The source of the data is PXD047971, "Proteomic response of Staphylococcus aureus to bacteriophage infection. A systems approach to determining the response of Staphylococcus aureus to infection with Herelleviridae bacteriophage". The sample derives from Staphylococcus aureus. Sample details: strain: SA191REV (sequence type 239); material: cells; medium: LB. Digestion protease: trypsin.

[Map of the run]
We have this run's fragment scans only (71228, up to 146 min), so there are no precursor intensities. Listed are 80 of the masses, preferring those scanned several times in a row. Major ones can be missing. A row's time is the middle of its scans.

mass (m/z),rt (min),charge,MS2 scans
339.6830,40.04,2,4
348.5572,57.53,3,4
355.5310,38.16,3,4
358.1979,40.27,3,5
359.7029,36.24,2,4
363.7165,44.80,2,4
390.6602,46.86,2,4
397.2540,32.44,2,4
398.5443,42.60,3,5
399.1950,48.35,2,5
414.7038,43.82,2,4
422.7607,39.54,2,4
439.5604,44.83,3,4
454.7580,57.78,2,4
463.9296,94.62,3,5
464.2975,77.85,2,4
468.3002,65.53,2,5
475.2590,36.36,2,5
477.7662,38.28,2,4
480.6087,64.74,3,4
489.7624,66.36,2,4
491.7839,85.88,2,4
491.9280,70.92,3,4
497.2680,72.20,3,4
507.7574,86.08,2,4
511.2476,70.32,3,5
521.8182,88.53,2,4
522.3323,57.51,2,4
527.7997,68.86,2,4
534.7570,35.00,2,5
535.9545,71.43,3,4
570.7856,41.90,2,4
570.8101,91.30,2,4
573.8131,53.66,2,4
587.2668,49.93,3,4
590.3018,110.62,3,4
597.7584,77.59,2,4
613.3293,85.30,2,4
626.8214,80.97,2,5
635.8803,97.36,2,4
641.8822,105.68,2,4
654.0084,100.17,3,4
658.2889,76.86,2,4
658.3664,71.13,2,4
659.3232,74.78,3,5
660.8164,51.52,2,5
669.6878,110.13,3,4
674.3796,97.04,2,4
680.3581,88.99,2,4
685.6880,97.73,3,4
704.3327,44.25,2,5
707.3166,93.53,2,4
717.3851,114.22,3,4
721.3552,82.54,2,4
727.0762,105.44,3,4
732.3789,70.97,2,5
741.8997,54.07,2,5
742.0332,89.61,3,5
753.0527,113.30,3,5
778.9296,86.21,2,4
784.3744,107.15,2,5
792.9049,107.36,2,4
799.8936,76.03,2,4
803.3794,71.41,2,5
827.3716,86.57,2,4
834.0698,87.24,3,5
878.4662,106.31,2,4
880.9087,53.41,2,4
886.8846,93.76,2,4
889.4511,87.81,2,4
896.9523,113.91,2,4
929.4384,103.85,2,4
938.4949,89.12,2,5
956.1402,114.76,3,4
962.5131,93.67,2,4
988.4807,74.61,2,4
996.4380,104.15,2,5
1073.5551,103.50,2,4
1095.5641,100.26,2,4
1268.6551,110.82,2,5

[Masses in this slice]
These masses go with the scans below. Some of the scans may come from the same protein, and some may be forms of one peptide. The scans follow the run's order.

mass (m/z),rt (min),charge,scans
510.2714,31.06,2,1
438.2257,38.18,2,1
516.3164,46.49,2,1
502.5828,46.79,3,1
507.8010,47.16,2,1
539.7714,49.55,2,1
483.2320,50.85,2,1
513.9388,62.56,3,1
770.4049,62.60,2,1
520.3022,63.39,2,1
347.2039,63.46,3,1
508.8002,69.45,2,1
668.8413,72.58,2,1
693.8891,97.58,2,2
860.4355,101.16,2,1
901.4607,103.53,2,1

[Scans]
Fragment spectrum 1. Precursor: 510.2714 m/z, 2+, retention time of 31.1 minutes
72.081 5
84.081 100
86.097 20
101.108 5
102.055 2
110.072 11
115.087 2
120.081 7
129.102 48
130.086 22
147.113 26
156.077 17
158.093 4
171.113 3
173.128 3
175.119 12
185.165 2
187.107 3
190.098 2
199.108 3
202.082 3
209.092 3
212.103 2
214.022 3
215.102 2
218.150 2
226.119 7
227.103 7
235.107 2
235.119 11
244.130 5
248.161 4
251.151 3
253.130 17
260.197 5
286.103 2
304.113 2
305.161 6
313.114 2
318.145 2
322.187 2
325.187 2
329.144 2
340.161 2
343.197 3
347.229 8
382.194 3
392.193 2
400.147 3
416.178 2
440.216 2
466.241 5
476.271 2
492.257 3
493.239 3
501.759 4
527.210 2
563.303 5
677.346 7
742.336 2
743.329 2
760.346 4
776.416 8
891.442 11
Sequence: KDVNSESIK
Conf.: firm
From: DNA topoisomerase 4 subunit A (parC, P0C1U9)
Peak identities: 84.081 (immonium K-17), 129.102 (y(1)-18), 147.113 (y(1)), 130.086 (y(1)-17), 86.097 (immonium L/I), 891.442 (y(8)), 347.229 (y(3)), 776.416 (y(7)), 677.346 (y(6)), 227.103 (b(2)-17), 226.119 (b(2)-18), 72.081 (immonium V), 101.108 (a(1)), 563.303 (y(5)), 244.130 (b(2)), 260.197 (y(2)), 501.759 (prec-17^2), 760.346 (b(7)), 343.197 (b(3)), 325.187 (b(3)-18), 329.144 (int DVN), 304.113 (int SES), 476.271 (y(4)), 440.216 (b(4)-17), 102.055 (immonium E), 286.103 (int SES-18), 742.336 (b(7)-18), 416.178 (int DVNS)

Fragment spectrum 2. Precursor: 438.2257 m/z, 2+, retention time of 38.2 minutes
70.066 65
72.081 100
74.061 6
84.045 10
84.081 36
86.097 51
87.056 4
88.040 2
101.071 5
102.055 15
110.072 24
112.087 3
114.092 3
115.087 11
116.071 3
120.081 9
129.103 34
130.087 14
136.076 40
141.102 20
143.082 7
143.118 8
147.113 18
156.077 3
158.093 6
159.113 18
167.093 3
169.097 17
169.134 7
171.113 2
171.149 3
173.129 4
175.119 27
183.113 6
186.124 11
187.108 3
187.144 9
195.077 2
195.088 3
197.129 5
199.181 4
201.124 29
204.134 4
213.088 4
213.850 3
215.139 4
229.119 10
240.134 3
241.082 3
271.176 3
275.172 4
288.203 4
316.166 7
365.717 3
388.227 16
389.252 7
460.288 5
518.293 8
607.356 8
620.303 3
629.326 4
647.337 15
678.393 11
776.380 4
Sequence: VEEETLR
Conf.: firm
From: DNA topoisomerase 4 subunit A (parC, P0C1U9)
Peak identities: 72.081 (immonium V), 86.097 (immonium L/I), 201.124 (a(2)), 175.119 (y(1)), 647.337 (y(5)), 102.055 (immonium E), 229.119 (b(2)), 84.045 (immonium E-18), 518.293 (y(4)), 389.252 (y(3)), 74.061 (immonium T), 158.093 (y(1)-17), 288.203 (y(2)), 776.380 (y(6)), 629.326 (y(5)-18), 271.176 (y(2)-17), 112.087 (immonium R-17)

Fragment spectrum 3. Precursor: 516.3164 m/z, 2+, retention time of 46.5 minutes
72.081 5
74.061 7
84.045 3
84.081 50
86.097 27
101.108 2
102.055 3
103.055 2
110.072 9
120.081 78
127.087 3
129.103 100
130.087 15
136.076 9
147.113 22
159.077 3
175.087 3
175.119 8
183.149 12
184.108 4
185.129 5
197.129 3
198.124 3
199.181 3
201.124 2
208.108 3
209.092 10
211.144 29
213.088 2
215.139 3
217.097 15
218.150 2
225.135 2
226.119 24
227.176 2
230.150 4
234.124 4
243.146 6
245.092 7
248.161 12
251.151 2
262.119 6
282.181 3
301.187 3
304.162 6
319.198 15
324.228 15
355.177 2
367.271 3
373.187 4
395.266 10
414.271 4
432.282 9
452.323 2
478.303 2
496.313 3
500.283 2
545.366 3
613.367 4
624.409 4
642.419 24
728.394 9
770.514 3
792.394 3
Sequence: FNKPLIATK
Conf.: firm
From: DNA topoisomerase 4 subunit A (parC, P0C1U9)
Peak identities: 129.103 (y(1)-18), 120.081 (immonium F), 84.081 (immonium K-17), 86.097 (immonium L/I), 642.419 (y(6)), 147.113 (y(1)), 324.228 (int PLI), 130.087 (y(1)-17), 319.198 (y(3)), 248.161 (y(2)), 395.266 (int PLIA), 432.282 (y(4)), 245.092 (b(2)-17), 74.061 (immonium T), 262.119 (b(2)), 230.150 (y(2)-18), 414.271 (y(4)-18), 624.409 (y(6)-18), 234.124 (a(2)), 373.187 (b(3)-17), 770.514 (y(7)), 545.366 (y(5)), 301.187 (y(3)-18), 496.313 (int PLIAT), 101.108 (immonium K), 452.323 (int KPLI)

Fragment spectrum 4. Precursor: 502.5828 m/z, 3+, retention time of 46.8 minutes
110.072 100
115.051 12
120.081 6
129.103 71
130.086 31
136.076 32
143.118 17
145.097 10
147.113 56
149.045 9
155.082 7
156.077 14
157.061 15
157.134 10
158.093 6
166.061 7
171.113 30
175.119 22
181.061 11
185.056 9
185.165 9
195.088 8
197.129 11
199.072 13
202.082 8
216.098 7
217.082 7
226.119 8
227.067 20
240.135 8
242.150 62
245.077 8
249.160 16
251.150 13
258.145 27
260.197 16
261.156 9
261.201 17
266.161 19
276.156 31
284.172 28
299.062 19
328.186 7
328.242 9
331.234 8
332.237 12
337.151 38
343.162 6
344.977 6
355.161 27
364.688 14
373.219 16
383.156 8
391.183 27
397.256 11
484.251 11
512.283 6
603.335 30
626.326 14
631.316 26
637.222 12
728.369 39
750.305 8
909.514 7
Sequence: SNEEHGLINDIHK
Conf.: firm
From: DNA topoisomerase 4 subunit A (parC, P0C1U9)
Peak identities: 110.072 (immonium H), 129.103 (y(1)-18), 147.113 (y(1)), 130.086 (y(1)-17), 284.172 (y(2)), 266.161 (y(2)-18), 626.326 (y(5)), 637.222 (b(6)-17), 397.256 (y(3)), 185.056 (b(2)-17), 202.082 (b(2)), 750.305 (b(7)-17), 909.514 (y(8)), 343.162 (int IND), 512.283 (y(4))

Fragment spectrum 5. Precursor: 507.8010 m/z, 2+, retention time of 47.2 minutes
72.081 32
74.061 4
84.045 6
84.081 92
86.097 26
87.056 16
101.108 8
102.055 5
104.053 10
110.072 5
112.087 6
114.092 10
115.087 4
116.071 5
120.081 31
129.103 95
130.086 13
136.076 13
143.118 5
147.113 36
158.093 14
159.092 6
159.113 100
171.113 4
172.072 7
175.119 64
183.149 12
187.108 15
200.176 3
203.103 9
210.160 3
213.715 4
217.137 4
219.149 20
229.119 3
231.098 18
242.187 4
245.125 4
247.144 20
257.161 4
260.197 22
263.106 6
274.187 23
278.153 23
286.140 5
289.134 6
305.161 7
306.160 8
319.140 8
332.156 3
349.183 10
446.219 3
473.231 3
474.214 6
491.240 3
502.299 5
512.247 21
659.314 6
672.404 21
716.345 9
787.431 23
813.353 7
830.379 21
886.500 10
Sequence: KVDGIVEVR
Conf.: firm
From: DNA topoisomerase 4 subunit A (parC, P0C1U9)
Peak identities: 84.081 (immonium K-17), 175.119 (y(1)), 72.081 (immonium V), 86.097 (immonium L/I), 274.187 (y(2)), 787.431 (y(7)), 672.404 (y(6)), 158.093 (y(1)-17), 886.500 (y(8)), 101.108 (a(1)), 84.045 (immonium E-18), 112.087 (immonium R-17), 502.299 (y(4)), 286.140 (int DGI), 102.055 (immonium E), 257.161 (y(2)-17), 200.176 (a(2)), 210.160 (b(2)-18)

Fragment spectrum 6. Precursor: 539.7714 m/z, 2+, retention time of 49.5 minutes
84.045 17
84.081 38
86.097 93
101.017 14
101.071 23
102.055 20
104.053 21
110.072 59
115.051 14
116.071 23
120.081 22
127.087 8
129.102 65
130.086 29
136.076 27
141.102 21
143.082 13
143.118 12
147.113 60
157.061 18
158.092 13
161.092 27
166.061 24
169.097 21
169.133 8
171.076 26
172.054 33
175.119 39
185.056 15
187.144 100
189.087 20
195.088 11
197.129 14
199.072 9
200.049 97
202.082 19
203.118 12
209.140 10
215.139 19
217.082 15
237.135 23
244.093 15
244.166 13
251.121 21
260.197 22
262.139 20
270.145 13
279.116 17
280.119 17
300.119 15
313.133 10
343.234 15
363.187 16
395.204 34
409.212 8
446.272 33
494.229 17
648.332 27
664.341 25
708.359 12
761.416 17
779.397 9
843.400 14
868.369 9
Sequence: TSELSDTGLR
Conf.: firm
From: DNA topoisomerase 4 subunit A (parC, P0C1U9)
Peak identities: 86.097 (immonium L/I), 175.119 (y(1)), 446.272 (y(4)), 648.332 (y(6)), 161.092 (a(2)), 171.076 (b(2)-18), 189.087 (b(2)), 102.055 (immonium E), 84.045 (immonium E-18), 761.416 (y(7)), 300.119 (b(3)-18), 158.092 (y(1)-17)

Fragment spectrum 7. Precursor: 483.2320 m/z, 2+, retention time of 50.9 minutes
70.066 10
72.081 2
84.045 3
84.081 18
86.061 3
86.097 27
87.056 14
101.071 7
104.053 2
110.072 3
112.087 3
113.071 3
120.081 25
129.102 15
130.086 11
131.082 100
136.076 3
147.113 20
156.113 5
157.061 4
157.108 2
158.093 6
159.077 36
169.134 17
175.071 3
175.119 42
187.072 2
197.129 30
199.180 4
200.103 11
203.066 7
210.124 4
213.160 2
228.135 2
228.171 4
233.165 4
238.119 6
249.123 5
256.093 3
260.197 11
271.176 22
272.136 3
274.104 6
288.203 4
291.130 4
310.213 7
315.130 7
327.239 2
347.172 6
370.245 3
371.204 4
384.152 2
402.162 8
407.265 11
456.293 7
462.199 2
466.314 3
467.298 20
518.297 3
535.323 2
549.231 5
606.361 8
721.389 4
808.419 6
Sequence: FELDNAEK
Conf.: tentative
From: DNA topoisomerase 4 subunit A (parC, P0C1U9), if the peptide is right
Peak identities: 86.097 (immonium L/I), 120.081 (immonium F), 147.113 (y(1)), 84.081 (immonium K-17), 129.102 (y(1)-18), 87.056 (immonium N), 130.086 (y(1)-17), 249.123 (a(2)), 84.045 (immonium E-18)

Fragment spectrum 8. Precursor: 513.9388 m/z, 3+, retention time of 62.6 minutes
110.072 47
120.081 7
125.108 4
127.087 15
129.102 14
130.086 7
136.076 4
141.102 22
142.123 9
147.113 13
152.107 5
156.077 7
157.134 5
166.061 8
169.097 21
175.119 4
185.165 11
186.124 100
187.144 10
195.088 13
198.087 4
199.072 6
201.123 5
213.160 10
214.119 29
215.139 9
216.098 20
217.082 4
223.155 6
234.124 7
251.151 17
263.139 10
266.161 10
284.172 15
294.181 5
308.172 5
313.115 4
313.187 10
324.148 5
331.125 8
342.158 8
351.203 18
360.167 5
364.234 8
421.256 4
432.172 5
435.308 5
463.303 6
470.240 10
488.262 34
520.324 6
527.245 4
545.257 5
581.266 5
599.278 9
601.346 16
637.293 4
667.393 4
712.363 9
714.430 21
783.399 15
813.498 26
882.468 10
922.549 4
Sequence: LTNTDIVALEGEHK
Conf.: firm
From: DNA topoisomerase 4 subunit A (parC, P0C1U9)
Peak identities: 110.072 (immonium H), 783.399 (y(7)), 284.172 (y(2)), 129.102 (y(1)-18), 147.113 (y(1)), 187.144 (a(2)), 266.161 (y(2)-18), 470.240 (y(4)), 882.468 (y(8)), 712.363 (y(6)), 599.278 (y(5)), 215.139 (b(2)), 331.125 (int NTD), 130.086 (y(1)-17), 545.257 (b(5)), 581.266 (y(5)-18), 432.172 (int TNTD), 313.115 (int NTD-18), 527.245 (b(5)-18)
Looks chimeric with: NVVLIHGFK [z=2] - 214.119 (b(2)), 294.181 (y(2)), 313.187 (b(3)), 351.203 (y(3)), 488.262 (y(4)), 601.346 (y(5)), 714.430 (y(6)), 813.498 (y(7))

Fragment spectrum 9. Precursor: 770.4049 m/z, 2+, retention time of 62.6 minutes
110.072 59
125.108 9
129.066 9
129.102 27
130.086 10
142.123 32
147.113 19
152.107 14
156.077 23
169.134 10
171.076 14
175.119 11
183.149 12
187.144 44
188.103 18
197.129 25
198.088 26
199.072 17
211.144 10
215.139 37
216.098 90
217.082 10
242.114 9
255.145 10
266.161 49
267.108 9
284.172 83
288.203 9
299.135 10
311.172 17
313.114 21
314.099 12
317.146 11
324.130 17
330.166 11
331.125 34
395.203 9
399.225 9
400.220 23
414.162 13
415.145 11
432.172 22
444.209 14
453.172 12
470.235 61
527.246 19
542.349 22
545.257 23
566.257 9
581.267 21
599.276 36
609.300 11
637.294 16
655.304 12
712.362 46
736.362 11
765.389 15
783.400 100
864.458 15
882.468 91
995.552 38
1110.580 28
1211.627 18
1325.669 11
Same neutral mass as scan 8, in a different charge state and at about the same time. Recurring here: that scan's b(5), y(1), y(2), y(4), y(5), y(6), y(7) and y(8).
Sequence: LTNTDIVALEGEHK
Conf.: firm
From: DNA topoisomerase 4 subunit A (parC, P0C1U9)
Peak identities: 783.400 (y(7)), 882.468 (y(8)), 216.098 (int TN), 284.172 (y(2)), 470.235 (y(4)), 110.072 (immonium H), 266.161 (y(2)-18), 712.362 (y(6)), 187.144 (a(2)), 995.552 (y(9)), 215.139 (b(2)), 599.276 (y(5)), 331.125 (int NTD), 1110.580 (y(10)), 129.102 (y(1)-18), 198.088 (int TN-18), 197.129 (b(2)-18), 545.257 (b(5)), 432.172 (int TNTD), 313.114 (int NTD-18), 581.267 (y(5)-18), 527.246 (b(5)-18), 147.113 (y(1)), 188.103 (int TN-28), 1211.627 (y(11)), 199.072 (int TD-18), 324.130 (int GEH), 311.172 (b(3)-18), 765.389 (y(7)-18), 864.458 (y(8)-18), 444.209 (int NTDI), 453.172 (int EGEH), 330.166 (int TDI), 317.146 (int TNT), 1325.669 (y(12)), 299.135 (int TNT-18), 130.086 (y(1)-17), 217.082 (int TD), 267.108 (int EH), 399.225 (int DIVA), 395.203 (y(3)-18)

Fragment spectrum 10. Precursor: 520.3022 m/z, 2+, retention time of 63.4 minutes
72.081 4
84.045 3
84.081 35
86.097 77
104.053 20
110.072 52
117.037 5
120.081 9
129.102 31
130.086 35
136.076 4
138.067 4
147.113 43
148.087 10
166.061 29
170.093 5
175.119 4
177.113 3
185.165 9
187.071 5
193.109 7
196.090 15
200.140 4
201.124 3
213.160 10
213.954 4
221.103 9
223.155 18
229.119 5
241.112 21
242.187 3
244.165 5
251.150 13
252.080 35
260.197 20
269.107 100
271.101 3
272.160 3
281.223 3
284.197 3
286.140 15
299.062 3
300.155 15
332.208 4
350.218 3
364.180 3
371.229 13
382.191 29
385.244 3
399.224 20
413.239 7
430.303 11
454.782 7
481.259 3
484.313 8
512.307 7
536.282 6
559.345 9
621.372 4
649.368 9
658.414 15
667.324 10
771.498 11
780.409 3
Sequence: MHIVEGLIK
Conf.: firm
From: DNA topoisomerase 4 subunit A (parC, P0C1U9)
Peak identities: 269.107 (b(2)), 86.097 (immonium L/I), 110.072 (immonium H), 147.113 (y(1)), 84.081 (immonium K-17), 130.086 (y(1)-17), 129.102 (y(1)-18), 382.191 (b(3)), 241.112 (a(2)), 260.197 (y(2)), 399.224 (int IVEG), 104.053 (immonium M), 223.155 (int HI-28), 286.140 (int VEG), 300.155 (int EGL), 658.414 (y(6)), 251.150 (int HI), 430.303 (y(4)), 771.498 (y(7)), 667.324 (b(6)), 213.160 (int IV), 559.345 (y(5)), 185.165 (int IV-28), 454.782 (y(8)^2), 413.239 (int EGLI), 187.071 (int EG), 229.119 (int VE), 72.081 (immonium V), 350.218 (int HIV), 284.197 (int GLI), 364.180 (b(3)-18), 242.187 (y(2)-18), 84.045 (immonium E-18), 780.409 (b(7)), 481.259 (b(4)), 201.124 (int VE-28)

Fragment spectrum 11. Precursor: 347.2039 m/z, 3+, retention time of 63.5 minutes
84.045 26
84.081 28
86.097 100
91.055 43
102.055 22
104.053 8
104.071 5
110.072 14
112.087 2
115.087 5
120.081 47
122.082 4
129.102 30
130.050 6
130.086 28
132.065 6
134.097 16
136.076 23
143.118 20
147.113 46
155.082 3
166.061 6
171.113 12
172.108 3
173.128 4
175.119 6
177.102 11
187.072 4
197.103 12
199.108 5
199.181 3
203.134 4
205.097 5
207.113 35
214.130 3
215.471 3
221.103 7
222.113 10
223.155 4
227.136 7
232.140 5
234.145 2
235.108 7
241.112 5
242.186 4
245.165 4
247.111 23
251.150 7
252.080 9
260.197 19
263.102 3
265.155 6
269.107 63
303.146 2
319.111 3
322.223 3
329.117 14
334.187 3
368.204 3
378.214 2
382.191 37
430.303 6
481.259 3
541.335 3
The same neutral mass as scan 10, in a different charge state and at about the same time. Shared peaks include that scan's b(2), b(3), b(4), y(1), y(2) and y(4).
Sequence: MHIVEGLIK
Conf.: firm
From: DNA topoisomerase 4 subunit A (parC, P0C1U9)
Peak identities: 86.097 (immonium L/I), 269.107 (b(2)), 147.113 (y(1)), 382.191 (b(3)), 129.102 (y(1)-18), 130.086 (y(1)-17), 84.081 (immonium K-17), 84.045 (immonium E-18), 102.055 (immonium E), 260.197 (y(2)), 110.072 (immonium H), 104.053 (immonium M), 430.303 (y(4)), 241.112 (a(2)), 242.186 (y(2)-18), 541.335 (y(5)-18), 481.259 (b(4))

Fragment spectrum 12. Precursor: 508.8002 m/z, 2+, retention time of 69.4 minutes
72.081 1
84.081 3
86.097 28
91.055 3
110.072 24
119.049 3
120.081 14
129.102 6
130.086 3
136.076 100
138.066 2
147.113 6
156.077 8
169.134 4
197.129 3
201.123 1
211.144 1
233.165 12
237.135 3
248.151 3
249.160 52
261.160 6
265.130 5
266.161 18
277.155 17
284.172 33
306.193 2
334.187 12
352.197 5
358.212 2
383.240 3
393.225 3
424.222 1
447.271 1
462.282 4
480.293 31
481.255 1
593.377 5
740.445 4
Sequence: YLFIPVHK
Conf.: firm
From: DNA topoisomerase 4 subunit A (parC, P0C1U9)
Peak identities: 136.076 (immonium Y), 249.160 (a(2)), 284.172 (y(2)), 480.293 (y(4)), 86.097 (immonium L/I), 110.072 (immonium H), 266.161 (y(2)-18), 277.155 (b(2)), 120.081 (immonium F), 334.187 (int PVH), 233.165 (int LF-28), 261.160 (int LF), 129.102 (y(1)-18), 147.113 (y(1)), 593.377 (y(5)), 740.445 (y(6)), 462.282 (y(4)-18), 169.134 (int PV-28), 383.240 (y(3)), 197.129 (int PV), 84.081 (immonium K-17), 237.135 (int VH), 130.086 (y(1)-17), 358.212 (int FIP), 424.222 (b(3)), 72.081 (immonium V), 211.144 (int IP), 447.271 (int IPVH)

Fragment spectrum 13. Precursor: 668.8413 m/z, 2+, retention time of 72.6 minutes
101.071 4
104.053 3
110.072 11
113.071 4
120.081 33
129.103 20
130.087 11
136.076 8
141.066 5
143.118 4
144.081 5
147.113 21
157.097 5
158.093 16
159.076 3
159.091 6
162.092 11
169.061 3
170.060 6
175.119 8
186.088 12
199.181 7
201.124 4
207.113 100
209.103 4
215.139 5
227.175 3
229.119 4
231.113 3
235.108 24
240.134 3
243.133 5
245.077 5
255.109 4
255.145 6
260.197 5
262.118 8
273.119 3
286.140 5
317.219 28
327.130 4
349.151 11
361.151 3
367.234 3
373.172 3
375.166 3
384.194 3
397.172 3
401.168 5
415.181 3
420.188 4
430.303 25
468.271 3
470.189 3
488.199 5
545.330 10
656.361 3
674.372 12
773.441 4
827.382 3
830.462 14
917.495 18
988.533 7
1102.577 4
Sequence: SFNASGVEDIGLK
Conf.: firm
From: DNA topoisomerase 4 subunit A (parC, P0C1U9)
Peak identities: 207.113 (a(2)), 120.081 (immonium F), 317.219 (y(3)), 430.303 (y(4)), 235.108 (b(2)), 147.113 (y(1)), 129.103 (y(1)-18), 917.495 (y(9)), 158.093 (int NA-28), 830.462 (y(8)), 186.088 (int NA), 674.372 (y(6)), 130.087 (y(1)-17), 349.151 (b(3)), 545.330 (y(5)), 262.118 (int FN), 988.533 (y(10)), 286.140 (int GVE), 141.066 (int AS-18), 245.077 (int ED), 401.168 (int GVED), 157.097 (int GV), 260.197 (y(2)), 420.188 (b(4)), 201.124 (int VE-28), 255.109 (int NAS-18), 1102.577 (y(11)), 229.119 (int VE), 773.441 (y(7)), 159.076 (int AS), 656.361 (y(6)-18), 373.172 (int SGVE), 415.181 (int EDIG), 273.119 (int NAS)

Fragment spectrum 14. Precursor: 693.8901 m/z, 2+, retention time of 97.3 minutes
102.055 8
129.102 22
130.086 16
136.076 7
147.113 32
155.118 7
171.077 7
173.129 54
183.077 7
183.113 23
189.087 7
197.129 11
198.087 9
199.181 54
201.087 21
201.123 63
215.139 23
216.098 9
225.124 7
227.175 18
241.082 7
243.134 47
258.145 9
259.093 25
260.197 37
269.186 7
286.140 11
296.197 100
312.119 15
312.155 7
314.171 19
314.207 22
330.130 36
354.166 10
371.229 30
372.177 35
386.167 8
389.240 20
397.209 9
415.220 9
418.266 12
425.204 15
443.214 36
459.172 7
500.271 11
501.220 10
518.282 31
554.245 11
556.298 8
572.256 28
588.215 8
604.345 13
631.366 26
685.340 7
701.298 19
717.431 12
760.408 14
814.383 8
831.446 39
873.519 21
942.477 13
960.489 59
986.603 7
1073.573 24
Sequence: LSLIEAEIEEIK
Conf.: firm
From: DNA topoisomerase 4 subunit A (parC, P0C1U9)
Peak identities: 296.197 (b(3)-18), 201.123 (b(2)), 960.489 (y(8)), 173.129 (a(2)), 199.181 (int LI-28), 243.134 (int IE), 831.446 (y(7)), 260.197 (y(2)), 443.214 (int IEAE), 330.130 (int EAE), 372.177 (int EIE), 147.113 (y(1)), 518.282 (y(4)), 371.229 (y(3)-18), 631.366 (y(5)), 259.093 (int EE), 1073.573 (y(9)), 215.139 (int IE-28), 183.113 (b(2)-18), 314.207 (b(3)), 129.102 (y(1)-18), 201.087 (int EA), 389.240 (y(3)), 314.171 (int IEA), 227.175 (int LI), 130.086 (y(1)-17), 312.119 (int EAE-18), 760.408 (y(6)), 942.477 (y(8)-18), 500.271 (y(4)-18), 501.220 (int EIEE), 354.166 (int EIE-18), 102.055 (immonium E), 225.124 (int IE-18), 241.082 (int EE-18), 183.077 (int EA-18)

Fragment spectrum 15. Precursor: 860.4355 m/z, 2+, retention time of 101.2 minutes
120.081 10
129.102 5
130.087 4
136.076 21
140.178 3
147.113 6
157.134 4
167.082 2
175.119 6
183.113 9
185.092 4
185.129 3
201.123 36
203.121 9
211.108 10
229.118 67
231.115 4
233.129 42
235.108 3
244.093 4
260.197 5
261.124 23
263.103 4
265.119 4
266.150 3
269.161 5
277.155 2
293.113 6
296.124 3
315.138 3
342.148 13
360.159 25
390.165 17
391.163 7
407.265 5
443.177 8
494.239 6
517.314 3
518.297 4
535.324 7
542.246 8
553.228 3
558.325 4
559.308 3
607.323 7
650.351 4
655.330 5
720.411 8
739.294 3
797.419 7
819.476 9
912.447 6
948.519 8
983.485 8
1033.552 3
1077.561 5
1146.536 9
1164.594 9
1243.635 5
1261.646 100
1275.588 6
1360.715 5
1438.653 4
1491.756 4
Sequence: EVMVPSEEVILSMTR
Conf.: firm
From: DNA topoisomerase 4 subunit A (parC, P0C1U9)
Peak identities: 1261.646 (y(11)), 229.118 (b(2)), 201.123 (a(2)), 360.159 (b(3)), 342.148 (b(3)-18), 211.108 (b(2)-18), 1164.594 (y(10)), 203.121 (int VM-28), 819.476 (y(7)), 443.177 (int PSEE), 542.246 (int PSEEV), 720.411 (y(6)), 948.519 (y(8)), 607.323 (y(5)), 494.239 (y(4)), 175.119 (y(1)), 1360.715 (y(12)), 1243.635 (y(11)-18), 655.330 (int PSEEVI), 1077.561 (y(9)), 1491.756 (y(13)), 185.092 (int PS), 231.115 (int VM), 167.082 (int PS-18)

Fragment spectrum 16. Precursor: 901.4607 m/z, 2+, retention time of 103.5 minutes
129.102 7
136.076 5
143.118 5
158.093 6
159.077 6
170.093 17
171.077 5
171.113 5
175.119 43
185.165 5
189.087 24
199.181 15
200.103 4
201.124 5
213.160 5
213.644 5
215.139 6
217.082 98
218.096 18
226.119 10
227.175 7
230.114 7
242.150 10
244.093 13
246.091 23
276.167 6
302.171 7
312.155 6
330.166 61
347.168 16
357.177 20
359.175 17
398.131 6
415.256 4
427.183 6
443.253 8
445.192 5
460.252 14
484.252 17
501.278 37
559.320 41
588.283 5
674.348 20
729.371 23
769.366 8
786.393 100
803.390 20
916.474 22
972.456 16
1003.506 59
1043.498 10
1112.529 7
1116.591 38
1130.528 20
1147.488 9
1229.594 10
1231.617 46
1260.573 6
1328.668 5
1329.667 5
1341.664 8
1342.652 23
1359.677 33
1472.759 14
Sequence: SEIIQDLSLEDVLGDR
Conf.: firm
From: DNA topoisomerase 4 subunit A (parC, P0C1U9)
Peak identities: 217.082 (b(2)), 330.166 (b(3)), 1003.506 (y(9)), 1231.617 (y(11)), 175.119 (y(1)), 559.320 (y(5)), 1116.591 (y(10)), 1359.677 (y(12)), 189.087 (a(2)), 916.474 (y(8)), 803.390 (y(7)), 357.177 (int IQD), 674.348 (y(6)), 347.168 (y(3)), 199.181 (int II-28), 1472.759 (y(13)), 460.252 (y(4)), 244.093 (int QD), 242.150 (int IQ), 1341.664 (y(12)-18), 443.253 (b(4)), 227.175 (int II), 302.171 (a(3)), 312.155 (b(3)-18), 158.093 (y(1)-17), 445.192 (int SLED), 143.118 (int LG-28), 201.124 (int LS), 185.165 (int VL-28), 213.160 (int VL), 171.113 (int LG), 415.256 (a(4))
Looks chimeric with: NMITGAAQMDGGILVVSAADGPMPQTR [z=3] - 246.091 (b(2)), 276.167 (y(2)), 359.175 (b(3)), 501.278 (y(4)), 588.283 (b(6)), 729.371 (y(6)), 786.393 (y(7)), 972.456 (y(9)), 1043.498 (y(10)), 1130.528 (y(11)), 1147.488 (b(12)), 1229.594 (y(12)), 1260.573 (b(13)), 1328.668 (y(13))

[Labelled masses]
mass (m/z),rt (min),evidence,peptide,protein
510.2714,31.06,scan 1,KDVNSESIK,parC
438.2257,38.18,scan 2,VEEETLR,parC
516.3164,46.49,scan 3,FNKPLIATK,parC
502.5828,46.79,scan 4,SNEEHGLINDIHK,parC
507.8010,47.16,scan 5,KVDGIVEVR,parC
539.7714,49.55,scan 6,TSELSDTGLR,parC
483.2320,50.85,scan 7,FELDNAEK (uncertain),"parC, if the peptide is right"
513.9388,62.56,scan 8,LTNTDIVALEGEHK,parC
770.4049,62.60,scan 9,LTNTDIVALEGEHK,parC
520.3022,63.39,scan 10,MHIVEGLIK,parC
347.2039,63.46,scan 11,MHIVEGLIK,parC
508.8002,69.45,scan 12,YLFIPVHK,parC
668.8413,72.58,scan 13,SFNASGVEDIGLK,parC
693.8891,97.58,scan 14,LSLIEAEIEEIK,parC
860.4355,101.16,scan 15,EVMVPSEEVILSMTR,parC
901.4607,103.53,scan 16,SEIIQDLSLEDVLGDR,parC

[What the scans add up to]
- Scans 1, 2, 3, 4, 5, 6, 8, 9, 10, 11, 12, 13, 14, 15 and 16: 13 peptides of DNA topoisomerase 4 subunit A (parC, P0C1U9). These scans cover residues 2-17, 243-249, 281-289, 305-313, 373-381, 428-441, 480-491, 495-509, 520-532, 558-565, 627-635, 668-677 and 763-775 of its 800 residues. Scan 7 may belong here too.